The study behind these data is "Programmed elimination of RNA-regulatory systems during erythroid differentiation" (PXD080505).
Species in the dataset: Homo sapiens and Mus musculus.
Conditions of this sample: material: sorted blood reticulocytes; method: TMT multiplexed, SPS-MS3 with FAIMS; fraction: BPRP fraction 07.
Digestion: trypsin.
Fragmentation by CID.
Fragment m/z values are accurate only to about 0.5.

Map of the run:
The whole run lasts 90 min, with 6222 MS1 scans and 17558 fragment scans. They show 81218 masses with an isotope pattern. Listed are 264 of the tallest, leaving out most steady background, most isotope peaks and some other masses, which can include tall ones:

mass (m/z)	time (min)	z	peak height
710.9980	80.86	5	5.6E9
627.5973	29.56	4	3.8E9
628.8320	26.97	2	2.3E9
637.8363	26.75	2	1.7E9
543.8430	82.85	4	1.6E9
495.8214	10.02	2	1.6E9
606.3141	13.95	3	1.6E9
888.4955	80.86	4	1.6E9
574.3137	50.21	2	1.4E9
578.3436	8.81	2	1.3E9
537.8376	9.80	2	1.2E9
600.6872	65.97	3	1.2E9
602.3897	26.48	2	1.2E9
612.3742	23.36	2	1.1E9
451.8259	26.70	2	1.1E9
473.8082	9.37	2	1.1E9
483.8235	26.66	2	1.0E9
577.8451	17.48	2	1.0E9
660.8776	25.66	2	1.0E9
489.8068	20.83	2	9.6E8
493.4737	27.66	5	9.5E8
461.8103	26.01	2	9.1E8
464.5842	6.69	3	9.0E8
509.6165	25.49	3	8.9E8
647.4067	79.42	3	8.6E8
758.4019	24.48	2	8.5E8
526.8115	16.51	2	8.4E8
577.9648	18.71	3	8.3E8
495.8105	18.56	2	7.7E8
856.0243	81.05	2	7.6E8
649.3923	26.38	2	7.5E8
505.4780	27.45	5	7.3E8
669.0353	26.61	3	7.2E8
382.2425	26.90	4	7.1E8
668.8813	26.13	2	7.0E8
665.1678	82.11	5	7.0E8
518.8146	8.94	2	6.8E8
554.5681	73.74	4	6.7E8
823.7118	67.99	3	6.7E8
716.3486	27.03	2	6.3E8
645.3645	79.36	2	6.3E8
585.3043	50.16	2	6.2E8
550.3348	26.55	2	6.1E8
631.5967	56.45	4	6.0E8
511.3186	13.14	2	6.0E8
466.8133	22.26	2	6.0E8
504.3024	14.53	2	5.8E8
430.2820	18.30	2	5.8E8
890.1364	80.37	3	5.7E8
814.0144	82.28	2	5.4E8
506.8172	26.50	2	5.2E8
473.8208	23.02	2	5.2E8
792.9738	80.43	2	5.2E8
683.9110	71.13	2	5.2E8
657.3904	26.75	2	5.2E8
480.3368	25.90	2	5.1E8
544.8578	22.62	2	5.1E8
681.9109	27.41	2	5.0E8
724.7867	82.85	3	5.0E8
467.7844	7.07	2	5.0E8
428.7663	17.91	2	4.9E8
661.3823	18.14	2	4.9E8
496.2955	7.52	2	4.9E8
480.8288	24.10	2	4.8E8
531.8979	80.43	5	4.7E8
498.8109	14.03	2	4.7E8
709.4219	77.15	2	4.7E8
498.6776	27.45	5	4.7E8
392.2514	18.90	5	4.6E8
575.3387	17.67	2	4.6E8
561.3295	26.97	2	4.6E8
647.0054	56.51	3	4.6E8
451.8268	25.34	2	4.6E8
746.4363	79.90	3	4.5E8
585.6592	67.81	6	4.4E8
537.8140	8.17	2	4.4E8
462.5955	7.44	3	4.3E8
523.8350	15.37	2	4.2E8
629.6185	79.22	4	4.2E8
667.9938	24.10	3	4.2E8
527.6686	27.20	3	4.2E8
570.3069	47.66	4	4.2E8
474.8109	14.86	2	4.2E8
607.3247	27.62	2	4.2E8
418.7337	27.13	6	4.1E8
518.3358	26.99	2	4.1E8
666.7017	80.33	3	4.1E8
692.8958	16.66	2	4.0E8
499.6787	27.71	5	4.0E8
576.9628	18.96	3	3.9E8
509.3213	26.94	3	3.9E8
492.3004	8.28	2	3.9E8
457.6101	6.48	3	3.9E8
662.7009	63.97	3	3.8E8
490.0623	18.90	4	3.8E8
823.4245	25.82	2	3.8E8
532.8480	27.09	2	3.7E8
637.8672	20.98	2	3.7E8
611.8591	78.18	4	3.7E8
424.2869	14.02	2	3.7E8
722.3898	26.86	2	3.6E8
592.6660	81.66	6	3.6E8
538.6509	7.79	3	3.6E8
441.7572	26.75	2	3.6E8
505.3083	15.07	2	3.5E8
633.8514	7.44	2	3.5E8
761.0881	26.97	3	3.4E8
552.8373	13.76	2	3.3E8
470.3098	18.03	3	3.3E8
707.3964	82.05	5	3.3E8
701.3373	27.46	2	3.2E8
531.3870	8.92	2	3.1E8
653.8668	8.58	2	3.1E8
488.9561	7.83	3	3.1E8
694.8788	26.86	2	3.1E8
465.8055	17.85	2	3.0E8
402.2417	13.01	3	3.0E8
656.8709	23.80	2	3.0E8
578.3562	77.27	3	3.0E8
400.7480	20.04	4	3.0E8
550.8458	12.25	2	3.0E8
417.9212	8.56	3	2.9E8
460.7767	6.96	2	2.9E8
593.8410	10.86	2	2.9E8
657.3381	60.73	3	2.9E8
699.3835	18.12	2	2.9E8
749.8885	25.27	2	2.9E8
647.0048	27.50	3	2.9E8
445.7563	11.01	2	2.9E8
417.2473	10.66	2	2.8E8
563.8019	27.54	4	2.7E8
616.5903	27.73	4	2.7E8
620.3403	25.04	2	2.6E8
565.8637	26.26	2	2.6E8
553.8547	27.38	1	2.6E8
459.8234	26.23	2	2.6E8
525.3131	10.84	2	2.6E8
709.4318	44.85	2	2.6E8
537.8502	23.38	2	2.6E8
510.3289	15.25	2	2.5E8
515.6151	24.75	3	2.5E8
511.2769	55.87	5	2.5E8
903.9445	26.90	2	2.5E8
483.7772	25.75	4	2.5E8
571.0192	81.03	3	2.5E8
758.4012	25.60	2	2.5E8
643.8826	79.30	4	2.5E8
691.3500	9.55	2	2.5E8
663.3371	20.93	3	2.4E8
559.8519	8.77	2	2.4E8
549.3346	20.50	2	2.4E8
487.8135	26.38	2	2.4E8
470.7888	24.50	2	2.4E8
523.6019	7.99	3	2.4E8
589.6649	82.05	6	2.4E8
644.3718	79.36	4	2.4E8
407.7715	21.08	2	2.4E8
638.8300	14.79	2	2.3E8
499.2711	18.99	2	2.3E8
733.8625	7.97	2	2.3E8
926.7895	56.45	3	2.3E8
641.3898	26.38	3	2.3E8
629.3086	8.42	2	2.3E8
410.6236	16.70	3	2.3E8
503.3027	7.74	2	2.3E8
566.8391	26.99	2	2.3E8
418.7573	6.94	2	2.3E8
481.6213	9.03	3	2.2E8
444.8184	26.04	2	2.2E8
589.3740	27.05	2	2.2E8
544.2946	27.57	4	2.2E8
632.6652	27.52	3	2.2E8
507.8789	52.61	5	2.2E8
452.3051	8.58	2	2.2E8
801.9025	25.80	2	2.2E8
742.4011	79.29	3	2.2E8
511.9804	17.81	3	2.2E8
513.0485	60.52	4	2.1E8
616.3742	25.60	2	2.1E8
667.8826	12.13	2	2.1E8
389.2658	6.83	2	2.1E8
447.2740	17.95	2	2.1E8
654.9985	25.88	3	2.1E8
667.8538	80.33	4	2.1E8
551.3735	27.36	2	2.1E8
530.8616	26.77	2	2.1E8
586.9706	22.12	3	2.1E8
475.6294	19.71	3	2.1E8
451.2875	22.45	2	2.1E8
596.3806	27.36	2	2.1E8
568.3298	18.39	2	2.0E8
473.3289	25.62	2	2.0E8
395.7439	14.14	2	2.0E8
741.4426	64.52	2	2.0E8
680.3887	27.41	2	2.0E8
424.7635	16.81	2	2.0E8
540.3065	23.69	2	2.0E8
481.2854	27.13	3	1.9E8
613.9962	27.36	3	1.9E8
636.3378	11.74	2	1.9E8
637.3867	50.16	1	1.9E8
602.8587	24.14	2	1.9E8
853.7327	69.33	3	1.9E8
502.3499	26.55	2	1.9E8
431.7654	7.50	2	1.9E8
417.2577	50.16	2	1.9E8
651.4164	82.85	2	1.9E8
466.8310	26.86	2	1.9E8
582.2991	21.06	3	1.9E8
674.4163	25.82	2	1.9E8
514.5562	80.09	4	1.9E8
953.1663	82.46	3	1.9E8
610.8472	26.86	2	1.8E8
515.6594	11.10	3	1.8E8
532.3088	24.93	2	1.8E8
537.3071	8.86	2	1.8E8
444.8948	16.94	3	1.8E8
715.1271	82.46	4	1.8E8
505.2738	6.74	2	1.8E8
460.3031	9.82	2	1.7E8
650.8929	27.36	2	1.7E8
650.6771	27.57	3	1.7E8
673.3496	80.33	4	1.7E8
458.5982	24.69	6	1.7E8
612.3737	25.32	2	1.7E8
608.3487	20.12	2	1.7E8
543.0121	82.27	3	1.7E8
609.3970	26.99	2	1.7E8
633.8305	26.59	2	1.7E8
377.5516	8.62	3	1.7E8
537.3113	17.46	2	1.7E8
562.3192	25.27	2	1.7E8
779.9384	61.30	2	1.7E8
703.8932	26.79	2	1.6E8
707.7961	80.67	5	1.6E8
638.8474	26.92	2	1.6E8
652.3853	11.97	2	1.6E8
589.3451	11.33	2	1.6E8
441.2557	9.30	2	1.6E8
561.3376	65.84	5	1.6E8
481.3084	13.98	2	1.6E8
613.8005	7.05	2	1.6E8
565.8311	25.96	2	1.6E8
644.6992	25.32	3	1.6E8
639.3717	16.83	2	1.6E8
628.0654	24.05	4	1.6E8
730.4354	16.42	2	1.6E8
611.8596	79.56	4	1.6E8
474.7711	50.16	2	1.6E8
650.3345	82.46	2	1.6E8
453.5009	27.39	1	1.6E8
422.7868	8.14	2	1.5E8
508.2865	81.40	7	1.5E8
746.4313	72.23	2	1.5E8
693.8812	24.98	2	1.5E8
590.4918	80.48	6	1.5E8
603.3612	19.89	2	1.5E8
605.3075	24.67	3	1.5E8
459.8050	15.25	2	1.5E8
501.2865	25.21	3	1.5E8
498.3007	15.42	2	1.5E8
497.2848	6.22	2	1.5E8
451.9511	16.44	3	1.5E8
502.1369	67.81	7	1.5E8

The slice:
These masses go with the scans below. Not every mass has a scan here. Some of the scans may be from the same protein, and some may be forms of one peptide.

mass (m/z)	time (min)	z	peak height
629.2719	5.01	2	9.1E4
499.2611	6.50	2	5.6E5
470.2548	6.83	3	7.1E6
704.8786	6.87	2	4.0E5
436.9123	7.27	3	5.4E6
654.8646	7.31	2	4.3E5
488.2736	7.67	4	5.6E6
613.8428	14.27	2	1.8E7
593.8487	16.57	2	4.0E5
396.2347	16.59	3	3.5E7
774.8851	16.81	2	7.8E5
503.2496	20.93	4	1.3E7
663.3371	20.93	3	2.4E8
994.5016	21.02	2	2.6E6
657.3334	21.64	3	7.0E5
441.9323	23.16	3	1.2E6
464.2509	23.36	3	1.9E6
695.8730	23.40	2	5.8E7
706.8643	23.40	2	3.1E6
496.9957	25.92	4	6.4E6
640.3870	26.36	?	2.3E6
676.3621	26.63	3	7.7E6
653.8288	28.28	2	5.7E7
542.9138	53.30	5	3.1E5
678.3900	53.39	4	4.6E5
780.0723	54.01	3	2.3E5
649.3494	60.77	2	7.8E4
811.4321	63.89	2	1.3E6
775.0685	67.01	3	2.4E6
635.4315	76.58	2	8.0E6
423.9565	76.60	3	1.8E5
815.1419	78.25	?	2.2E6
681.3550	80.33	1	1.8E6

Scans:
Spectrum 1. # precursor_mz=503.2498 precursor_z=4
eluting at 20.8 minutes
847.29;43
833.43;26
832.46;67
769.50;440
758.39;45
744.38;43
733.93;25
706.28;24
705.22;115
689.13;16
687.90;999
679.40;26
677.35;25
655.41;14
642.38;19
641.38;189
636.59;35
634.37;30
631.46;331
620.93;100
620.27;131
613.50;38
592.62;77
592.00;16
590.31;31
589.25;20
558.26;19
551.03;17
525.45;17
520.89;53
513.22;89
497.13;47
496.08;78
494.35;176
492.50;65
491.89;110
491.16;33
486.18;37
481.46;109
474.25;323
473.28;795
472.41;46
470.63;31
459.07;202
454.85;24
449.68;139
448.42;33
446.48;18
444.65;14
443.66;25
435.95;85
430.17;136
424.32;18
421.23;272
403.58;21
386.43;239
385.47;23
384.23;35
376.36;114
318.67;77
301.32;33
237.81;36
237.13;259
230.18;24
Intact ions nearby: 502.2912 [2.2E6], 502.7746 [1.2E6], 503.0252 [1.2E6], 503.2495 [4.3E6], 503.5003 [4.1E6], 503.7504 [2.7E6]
Fragment ions:
| m/z | ion |
|---|---|
| 376.36 | y1 +K[TMT6plex] |
| 473.28 | y2 +P |
| 237.13 | y2 2+ |
| 520.89 | y7 2+ |
| 435.95 | y9 3+ +QH |
| 430.17 | b2 +[TMT6plex]-EA |
| 590.31 | b3 +C[Carbamidomethyl] |
| 705.22 | b4 +D |
| 631.46 | b9 2+ |
| 687.90 | b10 2+ +I |
| 769.50 | b11 2+ +Y |
| 474.25 | y2 13C |
| 706.28 | b4 13C |
Best hit: [TMT6plex]-EAC[Carbamidomethyl]DQHGPDIYPK[TMT6plex] + a sodium ion in place of a proton (+21.982 Da) (site open) (0.70); else [TMT6plex]-EAC[Carbamidomethyl]DQHGPDLYPK[TMT6plex] and a sodium ion in place of a proton (+21.982 Da), position not fixed by the fragments (0.15)
These differ only by I and L, which have the same mass.

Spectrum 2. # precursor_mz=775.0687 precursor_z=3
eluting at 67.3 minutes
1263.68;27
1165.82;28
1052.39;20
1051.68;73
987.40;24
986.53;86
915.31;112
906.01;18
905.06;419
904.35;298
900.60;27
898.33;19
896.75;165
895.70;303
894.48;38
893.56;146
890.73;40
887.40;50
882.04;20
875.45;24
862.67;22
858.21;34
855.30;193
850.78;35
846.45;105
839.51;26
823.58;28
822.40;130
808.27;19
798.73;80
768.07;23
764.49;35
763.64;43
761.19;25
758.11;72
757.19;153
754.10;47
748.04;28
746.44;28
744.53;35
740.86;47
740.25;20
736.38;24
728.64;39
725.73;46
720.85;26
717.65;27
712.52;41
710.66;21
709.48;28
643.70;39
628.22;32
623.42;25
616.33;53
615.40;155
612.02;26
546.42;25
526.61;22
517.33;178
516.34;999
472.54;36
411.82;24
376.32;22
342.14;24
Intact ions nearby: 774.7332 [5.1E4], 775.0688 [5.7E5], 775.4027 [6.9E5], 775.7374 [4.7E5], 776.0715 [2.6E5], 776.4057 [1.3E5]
Fragment ions:
| m/z | ion |
|---|---|
| 516.34 | y4 |
| 615.40 | y5 +V |
| 900.60 | y8 +N[Deamidated]GL |
| 546.42 | b4 |
| 709.48 | b5 +Y |
| 822.40 | b6 +I |
| 893.56 | b7 +A |
| 1051.68 | b9 +GT |
| 612.02 | b11 2+ +NG |
| 712.52 | b13 2+ +NS |
| 855.30 | b16 2+ +N[Deamidated]GL |
| 904.35 | b17 2+ +V |
| 895.70 | b17-H2O 2+ |
| 517.33 | y4 13C |
| 616.33 | y5 13C |
| 823.58 | b6 13C |
| 894.48 | b7 13C |
Best hit: [TMT6plex]-ATGSYIAGTNGNSN[Deamidated]GLVPMLR (0.80); else [TMT6plex]-ATGSYIAGTN[Deamidated]GNSNGLVPMLR (0.10); else [TMT6plex]-ATGSYIAGTNGN[Deamidated]SNGLVPMLR (0.05)
The peaks do not settle the modification site.

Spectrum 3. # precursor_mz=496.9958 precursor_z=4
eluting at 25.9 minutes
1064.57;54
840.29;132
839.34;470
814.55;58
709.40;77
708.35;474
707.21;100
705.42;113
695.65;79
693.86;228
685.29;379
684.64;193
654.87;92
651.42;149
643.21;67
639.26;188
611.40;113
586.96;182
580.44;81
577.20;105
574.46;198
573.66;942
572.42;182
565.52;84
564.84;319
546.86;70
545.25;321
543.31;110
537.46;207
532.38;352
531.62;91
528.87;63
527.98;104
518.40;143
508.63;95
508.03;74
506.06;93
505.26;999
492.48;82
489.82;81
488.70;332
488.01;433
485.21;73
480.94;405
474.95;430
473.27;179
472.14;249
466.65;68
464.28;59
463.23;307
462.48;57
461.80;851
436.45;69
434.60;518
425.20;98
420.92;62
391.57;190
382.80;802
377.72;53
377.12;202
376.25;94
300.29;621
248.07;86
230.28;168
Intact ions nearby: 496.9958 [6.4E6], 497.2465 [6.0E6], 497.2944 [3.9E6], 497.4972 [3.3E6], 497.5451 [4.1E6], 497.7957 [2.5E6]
Fragment ions:
| m/z | ion |
|---|---|
| 376.25 | y1 +K[TMT6plex] |
| 463.23 | y2 +S |
| 577.20 | y3 +N |
| 461.80 | y6 2+ +PPE[Cation:Na] |
| 505.26 | y7 2+ +S |
| 573.66 | y8 2+ +H |
| 382.80 | y8 3+ |
| 639.26 | y9 2+ +M |
| 480.94 | y10 3+ +Y |
| 545.25 | b2 +[TMT6plex]-WE |
| 708.35 | b3 +Y |
| 839.34 | b4 +M |
| 488.70 | b5 2+ +H |
| 532.38 | b6 2+ +S |
| 492.48 | parent-H2O 4+ |
| 464.28 | y2 13C |
| 709.40 | b3 13C |
| 840.29 | b4 13C |
Best hit: [TMT6plex]-WEYMHSPPENSK[TMT6plex] + a sodium ion in place of a proton (+21.982 Da) (site open) (0.90)

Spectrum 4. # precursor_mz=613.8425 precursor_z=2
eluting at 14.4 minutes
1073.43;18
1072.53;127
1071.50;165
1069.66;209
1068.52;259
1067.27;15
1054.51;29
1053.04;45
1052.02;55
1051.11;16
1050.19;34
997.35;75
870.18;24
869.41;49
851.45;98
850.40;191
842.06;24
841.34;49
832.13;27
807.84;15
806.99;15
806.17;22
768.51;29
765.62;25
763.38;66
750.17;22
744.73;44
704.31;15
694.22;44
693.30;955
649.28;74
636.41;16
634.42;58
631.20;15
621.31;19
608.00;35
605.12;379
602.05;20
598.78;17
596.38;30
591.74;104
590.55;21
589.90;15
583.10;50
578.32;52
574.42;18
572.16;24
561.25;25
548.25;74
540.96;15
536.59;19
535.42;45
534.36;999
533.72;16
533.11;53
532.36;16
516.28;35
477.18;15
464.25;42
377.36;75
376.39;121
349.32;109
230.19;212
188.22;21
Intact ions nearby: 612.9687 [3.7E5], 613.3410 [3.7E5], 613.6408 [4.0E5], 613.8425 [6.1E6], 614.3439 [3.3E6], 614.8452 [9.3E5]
Fragment ions:
| m/z | ion |
|---|---|
| 376.39 | y1 +K[TMT6plex] |
| 534.36 | y3 +GT |
| 649.28 | y4 +D |
| 763.38 | y5 +N |
| 850.40 | y6 +S |
| 464.25 | b2 +[TMT6plex]-FS |
| 578.32 | b3 +N |
| 693.30 | b4 +D |
| 851.45 | b6 +GT |
| 516.28 | y3-H2O |
| 561.25 | b3-NH3 |
| 349.32 | a1 |
| 605.12 | parent-H2O 2+ |
| 535.42 | y3 13C |
| 694.22 | b4 13C |
Best hit: [TMT6plex]-FSNDGTK[TMT6plex] (0.99)

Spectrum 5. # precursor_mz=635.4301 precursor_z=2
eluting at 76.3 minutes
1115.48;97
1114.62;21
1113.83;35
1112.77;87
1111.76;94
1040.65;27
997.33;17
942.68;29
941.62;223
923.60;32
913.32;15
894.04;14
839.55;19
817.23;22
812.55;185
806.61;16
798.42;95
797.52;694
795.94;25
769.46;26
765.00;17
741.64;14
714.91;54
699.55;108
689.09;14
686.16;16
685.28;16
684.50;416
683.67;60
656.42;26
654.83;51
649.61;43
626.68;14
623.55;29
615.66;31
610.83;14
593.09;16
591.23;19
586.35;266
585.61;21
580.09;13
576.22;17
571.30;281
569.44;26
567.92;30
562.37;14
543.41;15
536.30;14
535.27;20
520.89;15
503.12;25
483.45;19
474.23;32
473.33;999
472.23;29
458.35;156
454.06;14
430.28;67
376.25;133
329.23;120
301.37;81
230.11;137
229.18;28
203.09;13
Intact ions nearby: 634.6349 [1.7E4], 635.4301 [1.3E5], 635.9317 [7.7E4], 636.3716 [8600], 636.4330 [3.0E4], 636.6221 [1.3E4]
Fragment ions:
| m/z | ion |
|---|---|
| 376.25 | y1 +K[TMT6plex] |
| 473.33 | y2 +P |
| 586.35 | y3 +L |
| 699.55 | y4 +L |
| 812.55 | y5 +L |
| 941.62 | y6 +E |
| 329.23 | b1 +[TMT6plex]-V |
| 458.35 | b2 +E |
| 571.30 | b3 +L |
| 684.50 | b4 +L |
| 797.52 | b5 +L |
| 569.44 | y3-NH3 |
| 923.60 | y6-H2O |
| 301.37 | a1 |
| 430.28 | a2 |
| 656.42 | a4 |
| 769.46 | a5 |
| 474.23 | y2 13C |
| 798.42 | b5 13C |
| 942.68 | y6 13C |
Best hit: [TMT6plex]-VELLLPK[TMT6plex] (0.90); else [TMT6plex]-VEILIPK[TMT6plex] (0.10)
These differ only by I and L, which have the same mass.

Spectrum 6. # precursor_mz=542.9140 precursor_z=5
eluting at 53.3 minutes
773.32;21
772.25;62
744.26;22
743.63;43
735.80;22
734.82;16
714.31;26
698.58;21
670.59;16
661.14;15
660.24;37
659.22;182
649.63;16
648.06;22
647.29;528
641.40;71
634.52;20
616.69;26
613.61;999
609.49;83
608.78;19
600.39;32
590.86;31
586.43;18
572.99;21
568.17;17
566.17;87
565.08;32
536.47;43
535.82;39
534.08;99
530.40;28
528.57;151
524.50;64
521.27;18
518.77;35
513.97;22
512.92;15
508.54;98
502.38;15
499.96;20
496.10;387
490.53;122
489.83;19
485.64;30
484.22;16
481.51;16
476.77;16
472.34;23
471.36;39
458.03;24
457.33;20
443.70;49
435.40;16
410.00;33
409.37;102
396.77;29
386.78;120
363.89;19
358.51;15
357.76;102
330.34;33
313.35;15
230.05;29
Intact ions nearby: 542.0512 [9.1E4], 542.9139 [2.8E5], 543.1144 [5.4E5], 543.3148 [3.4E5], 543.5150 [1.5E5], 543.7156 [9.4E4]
Fragment ions:
| m/z | ion |
|---|---|
| 613.61 | y11 2+ |
| 409.37 | y11 3+ |
| 528.57 | y12 3+ +K[TMT6plex] |
| 566.17 | y13 3+ +L |
| 647.29 | y15 3+ +NE |
| 659.22 | b4 |
| 772.25 | b5 +L |
| 386.78 | b5 2+ |
| 508.54 | y9 2+ or b7 2+ |
| 660.24 | b4 13C |
| 773.32 | b5 13C |
Best hit: [TMT6plex]-AENDLNELK[TMT6plex]PLVHSPHAIVR (0.95)

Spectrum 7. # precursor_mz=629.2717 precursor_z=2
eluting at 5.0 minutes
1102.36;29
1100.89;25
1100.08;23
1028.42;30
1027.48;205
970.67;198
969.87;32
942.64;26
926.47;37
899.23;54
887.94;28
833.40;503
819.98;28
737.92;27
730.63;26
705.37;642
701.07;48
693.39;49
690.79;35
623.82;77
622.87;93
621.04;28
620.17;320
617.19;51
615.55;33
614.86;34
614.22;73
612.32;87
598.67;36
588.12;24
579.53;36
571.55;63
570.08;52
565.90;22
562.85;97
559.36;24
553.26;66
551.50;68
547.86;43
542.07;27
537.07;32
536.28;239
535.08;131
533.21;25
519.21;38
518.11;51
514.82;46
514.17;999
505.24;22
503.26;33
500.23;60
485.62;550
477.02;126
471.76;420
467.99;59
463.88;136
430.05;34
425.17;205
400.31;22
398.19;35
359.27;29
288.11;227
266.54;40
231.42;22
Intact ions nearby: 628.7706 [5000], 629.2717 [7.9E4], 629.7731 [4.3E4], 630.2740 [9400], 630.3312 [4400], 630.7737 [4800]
Fragment ions:
| m/z | ion |
|---|---|
| 288.11 | y3 +GPD |
| 425.17 | y4 +H |
| 553.26 | y5 +Q |
| 359.27 | b1 +[TMT6plex]-E |
| 705.37 | b4 +AC[Carbamidomethyl]D |
| 833.40 | b5 +Q |
| 485.62 | b6 2+ +H |
| 1027.48 | b7 +G |
| 514.17 | b7 2+ |
| 562.85 | b8 2+ +P |
| 536.28 | y5-NH3 |
| 620.17 | parent-H2O 2+ |
| 1028.42 | b7 13C |
Best hit: [TMT6plex]-EAC[Carbamidomethyl]DQHGPD (0.99)

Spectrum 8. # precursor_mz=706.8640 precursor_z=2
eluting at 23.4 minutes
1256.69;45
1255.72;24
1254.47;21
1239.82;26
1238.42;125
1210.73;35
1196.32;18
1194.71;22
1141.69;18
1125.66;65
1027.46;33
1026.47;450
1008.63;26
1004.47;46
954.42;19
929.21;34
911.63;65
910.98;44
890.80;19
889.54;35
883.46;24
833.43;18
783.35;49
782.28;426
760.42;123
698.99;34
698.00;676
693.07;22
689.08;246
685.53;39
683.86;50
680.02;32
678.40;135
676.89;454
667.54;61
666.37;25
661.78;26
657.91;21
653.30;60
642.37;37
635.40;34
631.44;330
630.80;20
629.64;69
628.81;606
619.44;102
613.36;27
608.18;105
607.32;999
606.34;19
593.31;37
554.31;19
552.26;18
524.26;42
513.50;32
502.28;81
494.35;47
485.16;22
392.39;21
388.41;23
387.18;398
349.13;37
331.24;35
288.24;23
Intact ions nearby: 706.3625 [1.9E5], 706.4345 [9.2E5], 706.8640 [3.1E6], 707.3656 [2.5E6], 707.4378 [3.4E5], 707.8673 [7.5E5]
Fragment ions: no ion series assigned
Best hit: not identified

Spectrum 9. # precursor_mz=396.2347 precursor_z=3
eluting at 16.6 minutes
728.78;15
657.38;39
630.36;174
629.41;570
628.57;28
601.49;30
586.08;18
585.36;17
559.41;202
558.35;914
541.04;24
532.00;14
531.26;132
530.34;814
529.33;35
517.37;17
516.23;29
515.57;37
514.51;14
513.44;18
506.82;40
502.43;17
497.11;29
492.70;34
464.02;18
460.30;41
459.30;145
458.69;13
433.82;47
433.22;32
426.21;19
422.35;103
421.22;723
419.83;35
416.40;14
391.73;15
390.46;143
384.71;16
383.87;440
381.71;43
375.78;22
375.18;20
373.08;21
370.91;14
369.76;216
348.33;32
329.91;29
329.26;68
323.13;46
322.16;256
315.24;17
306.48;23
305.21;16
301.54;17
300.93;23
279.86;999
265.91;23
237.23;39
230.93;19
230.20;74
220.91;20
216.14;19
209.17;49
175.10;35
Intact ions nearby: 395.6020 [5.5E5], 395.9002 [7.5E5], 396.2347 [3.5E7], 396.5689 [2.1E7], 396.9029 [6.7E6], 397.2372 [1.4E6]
Fragment ions:
| m/z | ion |
|---|---|
| 175.10 | y1 +R |
| 322.16 | y2 +F |
| 421.22 | y3 +V |
| 558.35 | y4 +H |
| 279.86 | y4 2+ |
| 657.38 | y5 +V |
| 329.26 | y5 2+ |
| 459.30 | b2 +[TMT6plex]-TQ |
| 530.34 | b3 +A |
| 629.41 | b4 +V |
| 383.87 | b5 2+ +H |
| 506.82 | b7 2+ +VF |
| 390.46 | parent-H2O 3+ |
| 422.35 | y3 13C |
| 460.30 | b2 13C |
| 531.26 | b3 13C |
| 559.41 | y4 13C |
| 630.36 | b4 13C |
Best hit: [TMT6plex]-TQAVHVFR (0.99)

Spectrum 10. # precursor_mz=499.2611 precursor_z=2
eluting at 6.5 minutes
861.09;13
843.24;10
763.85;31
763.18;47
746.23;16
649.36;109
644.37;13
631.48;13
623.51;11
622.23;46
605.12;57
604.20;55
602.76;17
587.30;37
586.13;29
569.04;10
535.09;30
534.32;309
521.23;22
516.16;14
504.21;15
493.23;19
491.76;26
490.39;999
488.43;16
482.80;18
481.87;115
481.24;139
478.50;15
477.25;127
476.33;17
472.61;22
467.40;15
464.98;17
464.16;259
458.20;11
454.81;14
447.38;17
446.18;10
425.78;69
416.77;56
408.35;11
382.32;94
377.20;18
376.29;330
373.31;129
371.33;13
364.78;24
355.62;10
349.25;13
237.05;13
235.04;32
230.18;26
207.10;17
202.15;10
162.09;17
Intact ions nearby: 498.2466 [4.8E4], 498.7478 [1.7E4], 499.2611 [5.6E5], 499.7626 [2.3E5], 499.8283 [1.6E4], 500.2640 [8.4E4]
Compared with scan 4, this peptide measures about 229.16 Da lighter. Shared peaks include that scan's y1, y3 and y4. Shifted by that mass: scan 4's b2 to 235.04, b4 to 464.16, b6 to 622.23.
Fragment ions:
| m/z | ion |
|---|---|
| 376.29 | y1 +K[TMT6plex] |
| 477.25 | y2 +T |
| 534.32 | y3 +G |
| 649.36 | y4 +D |
| 382.32 | y5 2+ +N |
| 425.78 | y6 2+ +S |
| 235.04 | b2 +FS |
| 464.16 | b4 +ND |
| 521.23 | b5 +G |
| 622.23 | b6 +T |
| 373.31 | y5-H2O 2+ |
| 416.77 | y6-H2O 2+ |
| 604.20 | b6-H2O |
| 605.12 | b6-NH3 |
| 490.39 | parent-H2O 2+ |
| 377.20 | y1 13C |
| 464.98 | b4 13C |
Best hit: FSNDGTK[TMT6plex] (0.99)

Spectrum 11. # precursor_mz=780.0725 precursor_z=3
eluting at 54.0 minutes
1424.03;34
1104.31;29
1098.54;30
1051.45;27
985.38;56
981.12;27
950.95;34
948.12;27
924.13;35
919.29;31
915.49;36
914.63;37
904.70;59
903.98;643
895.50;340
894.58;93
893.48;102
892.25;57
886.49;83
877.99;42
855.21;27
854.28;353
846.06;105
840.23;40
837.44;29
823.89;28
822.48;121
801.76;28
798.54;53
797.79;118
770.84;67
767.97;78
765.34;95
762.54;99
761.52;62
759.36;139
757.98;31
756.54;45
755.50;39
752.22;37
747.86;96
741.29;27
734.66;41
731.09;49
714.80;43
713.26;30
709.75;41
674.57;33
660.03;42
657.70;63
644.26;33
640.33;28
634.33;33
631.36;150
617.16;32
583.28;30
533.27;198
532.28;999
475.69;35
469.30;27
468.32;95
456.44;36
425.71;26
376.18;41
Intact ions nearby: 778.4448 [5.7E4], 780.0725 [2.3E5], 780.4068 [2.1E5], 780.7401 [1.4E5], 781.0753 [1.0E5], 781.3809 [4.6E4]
Fragment ions:
| m/z | ion |
|---|---|
| 532.28 | y4 |
| 631.36 | y5 +V |
| 644.26 | y12 2+ |
| 759.36 | y15 2+ +AGT |
| 822.48 | b6 |
| 893.48 | b7 +A |
| 1051.45 | b9 +GT |
| 583.28 | b10 2+ +N |
| 797.79 | b15 2+ |
| 854.28 | b16 2+ +L |
| 903.98 | b17 2+ +V |
| 533.27 | y4 13C |
Best hit: [TMT6plex]-ATGSYIAGTNGNSNGLVPM[Oxidation]LR (0.90)

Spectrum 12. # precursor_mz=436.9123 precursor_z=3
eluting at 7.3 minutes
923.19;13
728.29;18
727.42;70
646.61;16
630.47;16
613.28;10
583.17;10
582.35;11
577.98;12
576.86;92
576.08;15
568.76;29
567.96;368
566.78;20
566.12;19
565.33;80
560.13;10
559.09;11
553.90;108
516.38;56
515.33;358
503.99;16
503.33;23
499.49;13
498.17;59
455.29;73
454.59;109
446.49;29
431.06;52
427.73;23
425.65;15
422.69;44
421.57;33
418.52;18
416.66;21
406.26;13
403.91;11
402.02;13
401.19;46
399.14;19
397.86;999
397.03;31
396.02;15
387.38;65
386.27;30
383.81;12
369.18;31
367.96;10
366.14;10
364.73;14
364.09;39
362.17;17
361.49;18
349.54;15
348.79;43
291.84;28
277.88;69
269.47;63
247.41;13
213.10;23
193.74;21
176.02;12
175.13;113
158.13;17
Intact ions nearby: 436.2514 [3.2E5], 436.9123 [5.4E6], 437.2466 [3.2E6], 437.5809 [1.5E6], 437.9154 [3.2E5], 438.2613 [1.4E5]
Fragment ions:
| m/z | ion |
|---|---|
| 175.13 | y1 +R |
| 401.19 | y3 +PE |
| 515.33 | y4 +N |
| 727.42 | y6 +PD |
| 364.09 | y6 2+ |
| 386.27 | b1 +[TMT6plex]-R |
| 193.74 | b1 2+ |
| 291.84 | b3 2+ +PV |
| 397.86 | b5 2+ +PD |
| 454.59 | b6 2+ +N |
| 503.33 | b7 2+ +P |
| 567.96 | b8 2+ +E |
| 565.33 | b3-NH3 |
| 402.02 | y3 13C |
| 516.38 | y4 13C |
| 728.29 | y6 13C |
Best hit: [TMT6plex]-RPVPDNPER (0.99)

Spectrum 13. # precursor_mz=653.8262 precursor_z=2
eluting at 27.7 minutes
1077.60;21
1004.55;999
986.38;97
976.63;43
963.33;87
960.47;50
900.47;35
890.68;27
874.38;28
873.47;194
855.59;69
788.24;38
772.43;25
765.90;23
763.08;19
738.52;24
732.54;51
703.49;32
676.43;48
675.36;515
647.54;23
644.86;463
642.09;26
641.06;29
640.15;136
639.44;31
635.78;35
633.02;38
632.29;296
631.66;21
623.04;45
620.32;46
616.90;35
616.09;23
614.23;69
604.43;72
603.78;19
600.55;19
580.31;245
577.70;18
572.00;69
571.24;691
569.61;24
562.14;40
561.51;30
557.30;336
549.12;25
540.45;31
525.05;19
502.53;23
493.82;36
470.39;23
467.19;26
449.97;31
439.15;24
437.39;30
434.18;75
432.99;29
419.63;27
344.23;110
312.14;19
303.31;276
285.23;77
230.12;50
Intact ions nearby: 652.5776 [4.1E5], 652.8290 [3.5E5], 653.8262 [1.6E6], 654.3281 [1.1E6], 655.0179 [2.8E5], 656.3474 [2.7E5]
Fragment ions:
| m/z | ion |
|---|---|
| 303.31 | y2 +HF |
| 434.18 | y3 +M |
| 632.29 | y5 +PT |
| 963.33 | y8 +PYA |
| 344.23 | b1 +[TMT6plex]-N |
| 604.43 | b3 +PY |
| 675.36 | b4 +A |
| 772.43 | b5 +P |
| 873.47 | b6 +T |
| 1004.55 | b7 +M |
| 571.24 | b8 2+ +H |
| 285.23 | y2-H2O |
| 614.23 | y5-H2O |
| 986.38 | b7-H2O |
| 644.86 | parent-H2O 2+ |
| 676.43 | b4 13C |
| 874.38 | b6 13C |
Best hit: [TMT6plex]-NPYAPTMHF (0.99)

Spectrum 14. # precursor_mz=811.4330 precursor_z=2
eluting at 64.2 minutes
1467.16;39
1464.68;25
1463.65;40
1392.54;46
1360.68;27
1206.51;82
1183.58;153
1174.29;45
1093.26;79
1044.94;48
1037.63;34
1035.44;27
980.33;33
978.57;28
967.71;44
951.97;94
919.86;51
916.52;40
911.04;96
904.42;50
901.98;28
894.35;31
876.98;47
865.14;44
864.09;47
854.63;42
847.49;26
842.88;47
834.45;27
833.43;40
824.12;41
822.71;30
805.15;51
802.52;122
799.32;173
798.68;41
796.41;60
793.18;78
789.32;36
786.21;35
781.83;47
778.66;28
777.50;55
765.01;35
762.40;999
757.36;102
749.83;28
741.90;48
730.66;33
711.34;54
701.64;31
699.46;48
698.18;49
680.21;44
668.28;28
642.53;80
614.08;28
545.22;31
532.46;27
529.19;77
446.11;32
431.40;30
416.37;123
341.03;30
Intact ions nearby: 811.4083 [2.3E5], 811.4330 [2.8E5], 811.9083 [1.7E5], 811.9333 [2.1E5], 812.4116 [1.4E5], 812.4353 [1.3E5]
Fragment ions:
| m/z | ion |
|---|---|
| 980.33 | y9 |
| 1206.51 | y11 +IL |
| 416.37 | b1 +[TMT6plex]-W |
| 529.19 | b2 +I |
| 642.53 | b3 +L |
| 699.46 | b4 +G |
| 1360.68 | b10 |
| 802.52 | parent-H2O 2+ |
Best hit: [TMT6plex]-WILGVC[Carbamidomethyl]SESVSR (0.99)

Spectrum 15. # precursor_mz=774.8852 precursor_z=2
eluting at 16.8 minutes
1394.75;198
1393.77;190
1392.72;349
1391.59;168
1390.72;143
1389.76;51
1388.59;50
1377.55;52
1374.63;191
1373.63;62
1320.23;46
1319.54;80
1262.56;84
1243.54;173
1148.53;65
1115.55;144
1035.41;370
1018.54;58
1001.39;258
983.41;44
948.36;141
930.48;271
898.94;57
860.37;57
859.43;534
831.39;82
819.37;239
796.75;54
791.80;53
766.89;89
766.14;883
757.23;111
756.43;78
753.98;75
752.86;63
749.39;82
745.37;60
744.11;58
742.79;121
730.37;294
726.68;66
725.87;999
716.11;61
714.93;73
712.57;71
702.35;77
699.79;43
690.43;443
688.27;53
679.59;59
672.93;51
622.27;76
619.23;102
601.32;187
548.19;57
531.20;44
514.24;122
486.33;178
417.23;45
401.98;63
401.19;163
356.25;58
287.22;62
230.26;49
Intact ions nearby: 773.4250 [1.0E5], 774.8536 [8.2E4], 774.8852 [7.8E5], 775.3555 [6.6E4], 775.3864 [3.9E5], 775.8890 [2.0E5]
Fragment ions:
| m/z | ion |
|---|---|
| 548.19 | y4 |
| 619.23 | y5 +A |
| 690.43 | y6 +A |
| 819.37 | y7 +E |
| 948.36 | y8 +E |
| 1035.41 | y9 +S |
| 1148.53 | y10 +L |
| 1262.56 | y11 +N |
| 287.22 | b1 +[TMT6plex]-G |
| 401.19 | b2 +N |
| 514.24 | b3 +L |
| 601.32 | b4 +S |
| 730.37 | b5 +E |
| 859.43 | b6 +E |
| 930.48 | b7 +A |
| 1001.39 | b8 +A |
| 1115.55 | b9 +N |
| 1243.54 | b10 +Q |
| 1374.63 | b11 +M |
| 417.23 | y3-NH3 |
| 531.20 | y4-NH3 |
| 983.41 | b8-H2O |
| 486.33 | a3 |
| 702.35 | a5 |
| 831.39 | a6 |
| 766.14 | parent-H2O 2+ |
| 860.37 | b6 13C |
Best hit: [TMT6plex]-GNLSEEAANQMR (0.99)

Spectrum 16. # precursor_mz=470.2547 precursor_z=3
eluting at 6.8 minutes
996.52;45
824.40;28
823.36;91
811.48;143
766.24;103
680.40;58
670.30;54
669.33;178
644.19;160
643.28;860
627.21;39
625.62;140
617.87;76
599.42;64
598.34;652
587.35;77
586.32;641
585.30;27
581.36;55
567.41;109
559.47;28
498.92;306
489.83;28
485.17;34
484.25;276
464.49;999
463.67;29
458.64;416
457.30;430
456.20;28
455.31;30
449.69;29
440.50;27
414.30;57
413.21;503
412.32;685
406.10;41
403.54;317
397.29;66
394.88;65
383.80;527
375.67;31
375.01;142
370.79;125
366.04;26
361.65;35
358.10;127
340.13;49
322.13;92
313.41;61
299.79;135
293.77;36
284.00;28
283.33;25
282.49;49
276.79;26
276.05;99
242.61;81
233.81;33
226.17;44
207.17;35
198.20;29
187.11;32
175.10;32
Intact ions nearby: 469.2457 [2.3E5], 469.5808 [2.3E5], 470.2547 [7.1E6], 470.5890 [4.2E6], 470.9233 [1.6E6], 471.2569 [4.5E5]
Fragment ions:
| m/z | ion |
|---|---|
| 175.10 | y1 +R |
| 276.05 | y2 +T |
| 413.21 | y3 +H |
| 207.17 | y3 2+ |
| 484.25 | y4 +A |
| 242.61 | y4 2+ |
| 598.34 | y5 +N |
| 299.79 | y5 2+ |
| 669.33 | y6 +A |
| 766.24 | y7 +P |
| 383.80 | y7 2+ |
| 823.36 | y8 +G |
| 412.32 | y8 2+ |
| 358.10 | b1 +[TMT6plex]-Q |
| 457.30 | b2 +V |
| 586.32 | b3 +E |
| 643.28 | b4 +G |
| 322.13 | b4 2+ |
| 370.79 | b5 2+ +P |
| 811.48 | b6 +A |
| 996.52 | b8 +NA |
| 498.92 | b8 2+ |
| 567.41 | b9 2+ +H |
| 617.87 | b10 2+ +T |
| 464.49 | parent-H2O 3+ |
| 414.30 | y3 13C |
| 485.17 | y4 13C |
| 587.35 | b3 13C |
| 599.42 | y5 13C |
| 644.19 | b4 13C |
| 670.30 | y6 13C |
| 824.40 | y8 13C |
Best hit: [TMT6plex]-QVEGPANAHTR (0.99)

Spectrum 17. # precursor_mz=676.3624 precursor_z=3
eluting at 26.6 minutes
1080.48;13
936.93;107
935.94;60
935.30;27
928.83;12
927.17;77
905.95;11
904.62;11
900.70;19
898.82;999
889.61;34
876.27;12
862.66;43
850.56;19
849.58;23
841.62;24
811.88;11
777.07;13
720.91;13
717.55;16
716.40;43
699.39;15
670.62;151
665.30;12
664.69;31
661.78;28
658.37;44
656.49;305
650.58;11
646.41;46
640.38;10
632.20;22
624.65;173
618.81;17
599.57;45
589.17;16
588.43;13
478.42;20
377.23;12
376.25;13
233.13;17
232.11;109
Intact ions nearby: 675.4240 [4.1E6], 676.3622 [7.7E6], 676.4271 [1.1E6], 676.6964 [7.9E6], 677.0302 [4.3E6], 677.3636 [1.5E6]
Fragment ions: no ion series assigned
Best hit: unknown

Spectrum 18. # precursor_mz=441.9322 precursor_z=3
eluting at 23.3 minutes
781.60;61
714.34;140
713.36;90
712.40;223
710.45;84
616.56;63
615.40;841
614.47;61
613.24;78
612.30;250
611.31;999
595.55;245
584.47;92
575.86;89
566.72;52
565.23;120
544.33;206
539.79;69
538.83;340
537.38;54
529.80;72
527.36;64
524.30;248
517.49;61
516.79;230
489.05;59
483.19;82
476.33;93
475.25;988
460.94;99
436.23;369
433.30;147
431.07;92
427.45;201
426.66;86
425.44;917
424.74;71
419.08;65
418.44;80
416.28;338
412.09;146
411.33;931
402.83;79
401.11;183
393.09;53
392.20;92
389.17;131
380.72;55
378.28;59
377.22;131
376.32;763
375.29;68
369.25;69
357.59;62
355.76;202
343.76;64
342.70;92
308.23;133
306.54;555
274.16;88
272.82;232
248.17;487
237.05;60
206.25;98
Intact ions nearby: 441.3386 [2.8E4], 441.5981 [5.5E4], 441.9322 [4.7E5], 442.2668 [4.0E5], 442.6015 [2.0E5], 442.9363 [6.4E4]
Fragment ions:
| m/z | ion |
|---|---|
| 376.32 | y1 +K[TMT6plex] |
| 524.30 | b2 +[TMT6plex]-FF |
| 611.31 | b3 +S |
| 712.40 | b4 +T |
| 475.25 | b6 2+ +VH |
| 436.23 | parent-H2O 3+ |
Best hit: [TMT6plex]-FFSTVHK[TMT6plex] (0.35); else [TMT6plex]-FFSTHVK[TMT6plex] (0.15); else [TMT6plex]-TSFFHVK[TMT6plex] (0.10); else something else (0.40)

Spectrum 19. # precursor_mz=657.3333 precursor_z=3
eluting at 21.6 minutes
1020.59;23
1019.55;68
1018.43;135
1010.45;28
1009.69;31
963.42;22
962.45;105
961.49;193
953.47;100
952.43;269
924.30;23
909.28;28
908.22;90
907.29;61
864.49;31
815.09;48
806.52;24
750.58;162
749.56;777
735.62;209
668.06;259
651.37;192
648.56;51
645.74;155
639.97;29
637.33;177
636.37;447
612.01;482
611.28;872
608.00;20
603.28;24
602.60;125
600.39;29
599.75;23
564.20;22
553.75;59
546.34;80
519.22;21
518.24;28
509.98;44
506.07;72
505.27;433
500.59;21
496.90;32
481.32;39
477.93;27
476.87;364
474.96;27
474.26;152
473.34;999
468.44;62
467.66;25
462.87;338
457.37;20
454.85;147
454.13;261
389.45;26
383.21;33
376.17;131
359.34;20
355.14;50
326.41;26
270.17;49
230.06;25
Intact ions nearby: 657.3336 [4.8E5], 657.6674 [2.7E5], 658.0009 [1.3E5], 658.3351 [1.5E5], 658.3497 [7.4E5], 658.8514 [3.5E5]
Fragment ions:
| m/z | ion |
|---|---|
| 376.17 | y1 +K[TMT6plex] |
| 473.34 | y2 +P |
| 636.37 | y3 +Y |
| 864.49 | y5 +DI |
| 961.49 | y6 +P |
| 481.32 | y6 2+ |
| 1018.43 | y7 +G |
| 509.98 | y7 2+ |
| 806.52 | y12 2+ |
| 952.43 | b6 |
| 476.87 | b6 2+ |
| 505.27 | b7 2+ +G |
| 553.75 | b8 2+ +P |
| 611.28 | b9 2+ +D |
| 668.06 | b10 2+ +I |
| 749.56 | y4 or b11 2+ |
| 651.37 | parent-H2O 3+ |
| 474.26 | y2 13C |
| 637.33 | y3 13C |
| 953.47 | b6 13C |
| 962.45 | y6 13C |
| 1019.55 | y7 13C |
Best hit: [TMT6plex]-EAC[Carbamidomethyl]D[Dehydrated]QHGPDIYPK[TMT6plex] (0.70); else [TMT6plex]-EAC[Carbamidomethyl]D[Dehydrated]QHGPDLYPK[TMT6plex] (0.15); else something else (0.15)
These differ only by I and L, which have the same mass.

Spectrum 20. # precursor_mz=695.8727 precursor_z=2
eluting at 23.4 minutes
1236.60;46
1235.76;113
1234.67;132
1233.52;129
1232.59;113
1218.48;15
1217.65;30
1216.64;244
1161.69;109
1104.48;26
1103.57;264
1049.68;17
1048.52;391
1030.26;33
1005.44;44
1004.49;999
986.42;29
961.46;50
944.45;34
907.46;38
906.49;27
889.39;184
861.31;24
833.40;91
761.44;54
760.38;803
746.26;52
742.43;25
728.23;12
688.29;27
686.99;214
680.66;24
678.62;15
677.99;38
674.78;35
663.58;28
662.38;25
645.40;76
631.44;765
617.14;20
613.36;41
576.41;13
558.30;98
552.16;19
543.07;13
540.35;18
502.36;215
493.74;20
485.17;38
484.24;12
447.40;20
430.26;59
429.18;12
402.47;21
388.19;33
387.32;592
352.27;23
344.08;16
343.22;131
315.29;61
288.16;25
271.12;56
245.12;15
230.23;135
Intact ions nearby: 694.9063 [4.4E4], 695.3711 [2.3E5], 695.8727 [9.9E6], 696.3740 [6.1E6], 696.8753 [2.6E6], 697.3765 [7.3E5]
Fragment ions:
| m/z | ion |
|---|---|
| 288.16 | y2 +IR |
| 387.32 | y3 +V |
| 502.36 | y4 +D |
| 631.44 | y5 +E |
| 746.26 | y6 +D |
| 833.40 | y7 +S |
| 961.46 | y8 +Q |
| 1048.52 | y9 +S |
| 343.22 | b1 +[TMT6plex]-L |
| 430.26 | b2 +S |
| 558.30 | b3 +Q |
| 645.40 | b4 +S |
| 760.38 | b5 +D |
| 889.39 | b6 +E |
| 1004.49 | b7 +D |
| 1103.57 | b8 +V |
| 1216.64 | b9 +I |
| 271.12 | y2-NH3 |
| 613.36 | y5-H2O |
| 944.45 | y8-NH3 |
| 540.35 | b3-H2O |
| 742.43 | b5-H2O |
| 986.42 | b7-H2O |
| 315.29 | a1 |
| 686.99 | parent-H2O 2+ |
| 388.19 | y3 13C |
| 761.44 | b5 13C |
| 1005.44 | b7 13C |
| 1049.68 | y9 13C |
| 1104.48 | b8 13C |
| 1217.65 | b9 13C |
Best hit: [TMT6plex]-LSQSDEDVIR (0.99)

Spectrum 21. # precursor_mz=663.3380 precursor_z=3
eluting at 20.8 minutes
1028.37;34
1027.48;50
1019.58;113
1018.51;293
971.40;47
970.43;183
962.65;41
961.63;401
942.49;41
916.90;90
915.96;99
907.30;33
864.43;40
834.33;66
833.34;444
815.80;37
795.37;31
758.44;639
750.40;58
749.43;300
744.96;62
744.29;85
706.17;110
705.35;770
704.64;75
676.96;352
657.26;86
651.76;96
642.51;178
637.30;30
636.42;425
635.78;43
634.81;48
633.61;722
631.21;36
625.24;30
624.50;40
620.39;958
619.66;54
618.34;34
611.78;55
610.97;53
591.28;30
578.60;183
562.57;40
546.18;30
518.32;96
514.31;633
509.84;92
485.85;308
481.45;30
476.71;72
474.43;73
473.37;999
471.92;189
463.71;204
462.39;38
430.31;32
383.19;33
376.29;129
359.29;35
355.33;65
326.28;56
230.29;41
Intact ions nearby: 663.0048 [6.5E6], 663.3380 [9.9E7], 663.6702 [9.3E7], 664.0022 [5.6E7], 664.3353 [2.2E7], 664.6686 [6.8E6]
Compared with scan 7, the neutral mass is about 730.46 Da heavier. The peaks in common include that scan's b4, b5, b6 2+, b7 and b7 2+. Shifted by that mass: that scan's y3 to 1018.51 (y7 here).
Fragment ions:
| m/z | ion |
|---|---|
| 376.29 | y1 +K[TMT6plex] |
| 473.37 | y2 +P |
| 636.42 | y3 +Y |
| 749.43 | y4 +I |
| 864.43 | y5 +D |
| 961.63 | y6 +P |
| 481.45 | y6 2+ |
| 1018.51 | y7 +G |
| 509.84 | y7 2+ |
| 578.60 | y8 2+ +H |
| 642.51 | y9 2+ +Q |
| 430.31 | b2 +[TMT6plex]-EA |
| 705.35 | b4 +C[Carbamidomethyl]D |
| 833.34 | b5 +Q |
| 970.43 | b6 +H |
| 485.85 | b6 2+ |
| 1027.48 | b7 +G |
| 514.31 | b7 2+ |
| 620.39 | b9 2+ +PD |
| 676.96 | b10 2+ +I |
| 758.44 | b11 2+ +Y |
| 657.26 | parent-H2O 3+ |
| 474.43 | y2 13C |
| 637.30 | y3 13C |
| 706.17 | b4 13C |
| 750.40 | y4 13C |
| 834.33 | b5 13C |
| 962.65 | y6 13C |
| 971.40 | b6 13C |
| 1019.58 | y7 13C |
| 1028.37 | b7 13C |
Best hit: [TMT6plex]-EAC[Carbamidomethyl]DQHGPDIYPK[TMT6plex] (0.90); else [TMT6plex]-EAC[Carbamidomethyl]DQHGPDLYPK[TMT6plex] (0.10)
These differ only by I and L, which have the same mass.

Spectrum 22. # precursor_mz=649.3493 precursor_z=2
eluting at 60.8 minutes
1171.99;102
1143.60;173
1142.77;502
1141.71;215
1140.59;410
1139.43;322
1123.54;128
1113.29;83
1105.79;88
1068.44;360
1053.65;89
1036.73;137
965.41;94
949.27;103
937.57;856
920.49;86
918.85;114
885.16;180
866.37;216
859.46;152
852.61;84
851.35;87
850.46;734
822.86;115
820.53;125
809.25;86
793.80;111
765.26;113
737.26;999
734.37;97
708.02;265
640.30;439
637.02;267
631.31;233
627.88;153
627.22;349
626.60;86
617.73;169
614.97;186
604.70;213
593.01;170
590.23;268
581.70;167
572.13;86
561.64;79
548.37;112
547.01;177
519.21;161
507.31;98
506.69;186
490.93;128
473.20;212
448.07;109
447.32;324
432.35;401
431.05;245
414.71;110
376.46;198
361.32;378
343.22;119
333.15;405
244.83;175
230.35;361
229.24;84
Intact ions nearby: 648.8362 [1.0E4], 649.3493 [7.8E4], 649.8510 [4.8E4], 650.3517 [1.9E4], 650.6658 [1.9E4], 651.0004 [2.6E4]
Fragment ions:
| m/z | ion |
|---|---|
| 448.07 | y3 +WSR |
| 765.26 | y6 +GFI |
| 866.37 | y7 +T |
| 937.57 | y8 +A |
| 361.32 | b1 +[TMT6plex]-M |
| 432.35 | b2 +A |
| 590.23 | b4 +TG |
| 737.26 | b5 +F |
| 850.46 | b6 +I |
| 1123.54 | b8 +WS |
| 572.13 | b4-H2O |
| 333.15 | a1 |
| 640.30 | parent-H2O 2+ |
| 851.35 | b6 13C |
Best hit: [TMT6plex]-MATGFIWSR (0.99)

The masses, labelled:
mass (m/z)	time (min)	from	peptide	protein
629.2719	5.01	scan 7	[TMT6plex]-EAC[Carbamidomethyl]DQHGPD	Cpox
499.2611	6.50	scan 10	FSNDGTK[TMT6plex]	Wdr26
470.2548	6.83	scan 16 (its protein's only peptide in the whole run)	[TMT6plex]-QVEGPANAHTR	Dph7 (rests on one peptide)
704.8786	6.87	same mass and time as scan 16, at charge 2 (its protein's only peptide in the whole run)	[TMT6plex]-QVEGPANAHTR	Dph7 (rests on one peptide)
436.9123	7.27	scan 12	[TMT6plex]-RPVPDNPER	Ermap
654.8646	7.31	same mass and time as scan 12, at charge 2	[TMT6plex]-RPVPDNPER	Ermap
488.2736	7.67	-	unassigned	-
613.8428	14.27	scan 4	[TMT6plex]-FSNDGTK[TMT6plex]	Wdr26
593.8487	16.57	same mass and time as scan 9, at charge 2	[TMT6plex]-TQAVHVFR	Ermap
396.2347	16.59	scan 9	[TMT6plex]-TQAVHVFR	Ermap
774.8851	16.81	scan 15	[TMT6plex]-GNLSEEAANQMR	Cpox
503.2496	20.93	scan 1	[TMT6plex]-EAC[Carbamidomethyl]DQHGPDIYPK[TMT6plex] with a sodium ion in place of a proton (+21.982 Da); the site is not settled (I or L uncertain)	Cpox
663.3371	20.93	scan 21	[TMT6plex]-EAC[Carbamidomethyl]DQHGPDIYPK[TMT6plex]	Cpox
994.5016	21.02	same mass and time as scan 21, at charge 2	[TMT6plex]-EAC[Carbamidomethyl]DQHGPDIYPK[TMT6plex]	Cpox
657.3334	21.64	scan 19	[TMT6plex]-EAC[Carbamidomethyl]D[Dehydrated]QHGPDIYPK[TMT6plex] (I or L uncertain)	Cpox
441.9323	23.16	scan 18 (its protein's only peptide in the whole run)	[TMT6plex]-FFSTVHK[TMT6plex] (only a guess)	SNX1, if the peptide is right (rests on one peptide)
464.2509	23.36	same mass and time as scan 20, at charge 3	[TMT6plex]-LSQSDEDVIR	Wdr26
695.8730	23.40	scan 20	[TMT6plex]-LSQSDEDVIR	Wdr26
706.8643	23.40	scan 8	unassigned	-
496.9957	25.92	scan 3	[TMT6plex]-WEYMHSPPENSK[TMT6plex] and a sodium ion in place of a proton (+21.982 Da), position not fixed by the fragments	Cpox
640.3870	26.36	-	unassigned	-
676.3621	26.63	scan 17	unassigned	-
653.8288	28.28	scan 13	[TMT6plex]-NPYAPTMHF	Cpox
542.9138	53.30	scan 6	[TMT6plex]-AENDLNELK[TMT6plex]PLVHSPHAIVR	a variant or close relative of Wdr26
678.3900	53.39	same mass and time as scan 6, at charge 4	[TMT6plex]-AENDLNELK[TMT6plex]PLVHSPHAIVR	a variant or close relative of Wdr26
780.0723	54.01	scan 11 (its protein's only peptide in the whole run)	[TMT6plex]-ATGSYIAGTNGNSNGLVPM[Oxidation]LR	Rrm1 (rests on one peptide)
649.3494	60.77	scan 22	[TMT6plex]-MATGFIWSR	Mpc2
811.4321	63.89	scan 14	[TMT6plex]-WILGVC[Carbamidomethyl]SESVSR	Ermap
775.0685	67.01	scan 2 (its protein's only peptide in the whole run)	[TMT6plex]-ATGSYIAGTNGNSN[Deamidated]GLVPMLR (site uncertain)	Rrm1 (rests on one peptide)
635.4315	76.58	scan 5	[TMT6plex]-VELLLPK[TMT6plex]	Mpc2 (or a close relative)
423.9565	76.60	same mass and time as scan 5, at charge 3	[TMT6plex]-VELLLPK[TMT6plex]	Mpc2 (or a close relative)
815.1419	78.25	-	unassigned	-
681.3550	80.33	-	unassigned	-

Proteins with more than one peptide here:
- Scans 1, 3, 7, 13, 15, 19 and 21: 5 peptides of Oxygen-dependent coproporphyrinogen-III oxidase, mitochondrial (Cpox, P36552). These scans cover residues 201-212, 240-248, 291-303 and 416-427 of its 443 residues.
- Scans 4, 6, 10 and 20: 3 peptides of WD repeat-containing protein 26 (Wdr26, Q8C6G8) or of its close relatives.
- Scans 5 and 22: 2 peptides of Mitochondrial pyruvate carrier 2 (Mpc2, Q9D023). These scans cover residues 20-26 and 76-84 of its 127 residues. 1 of the peptides could also come from a close relative.
- Scans 9, 12 and 14: 3 peptides of Erythroid membrane-associated protein (Ermap, Q9JLN5). These scans cover residues 71-78, 358-366 and 396-407 of its 566 residues.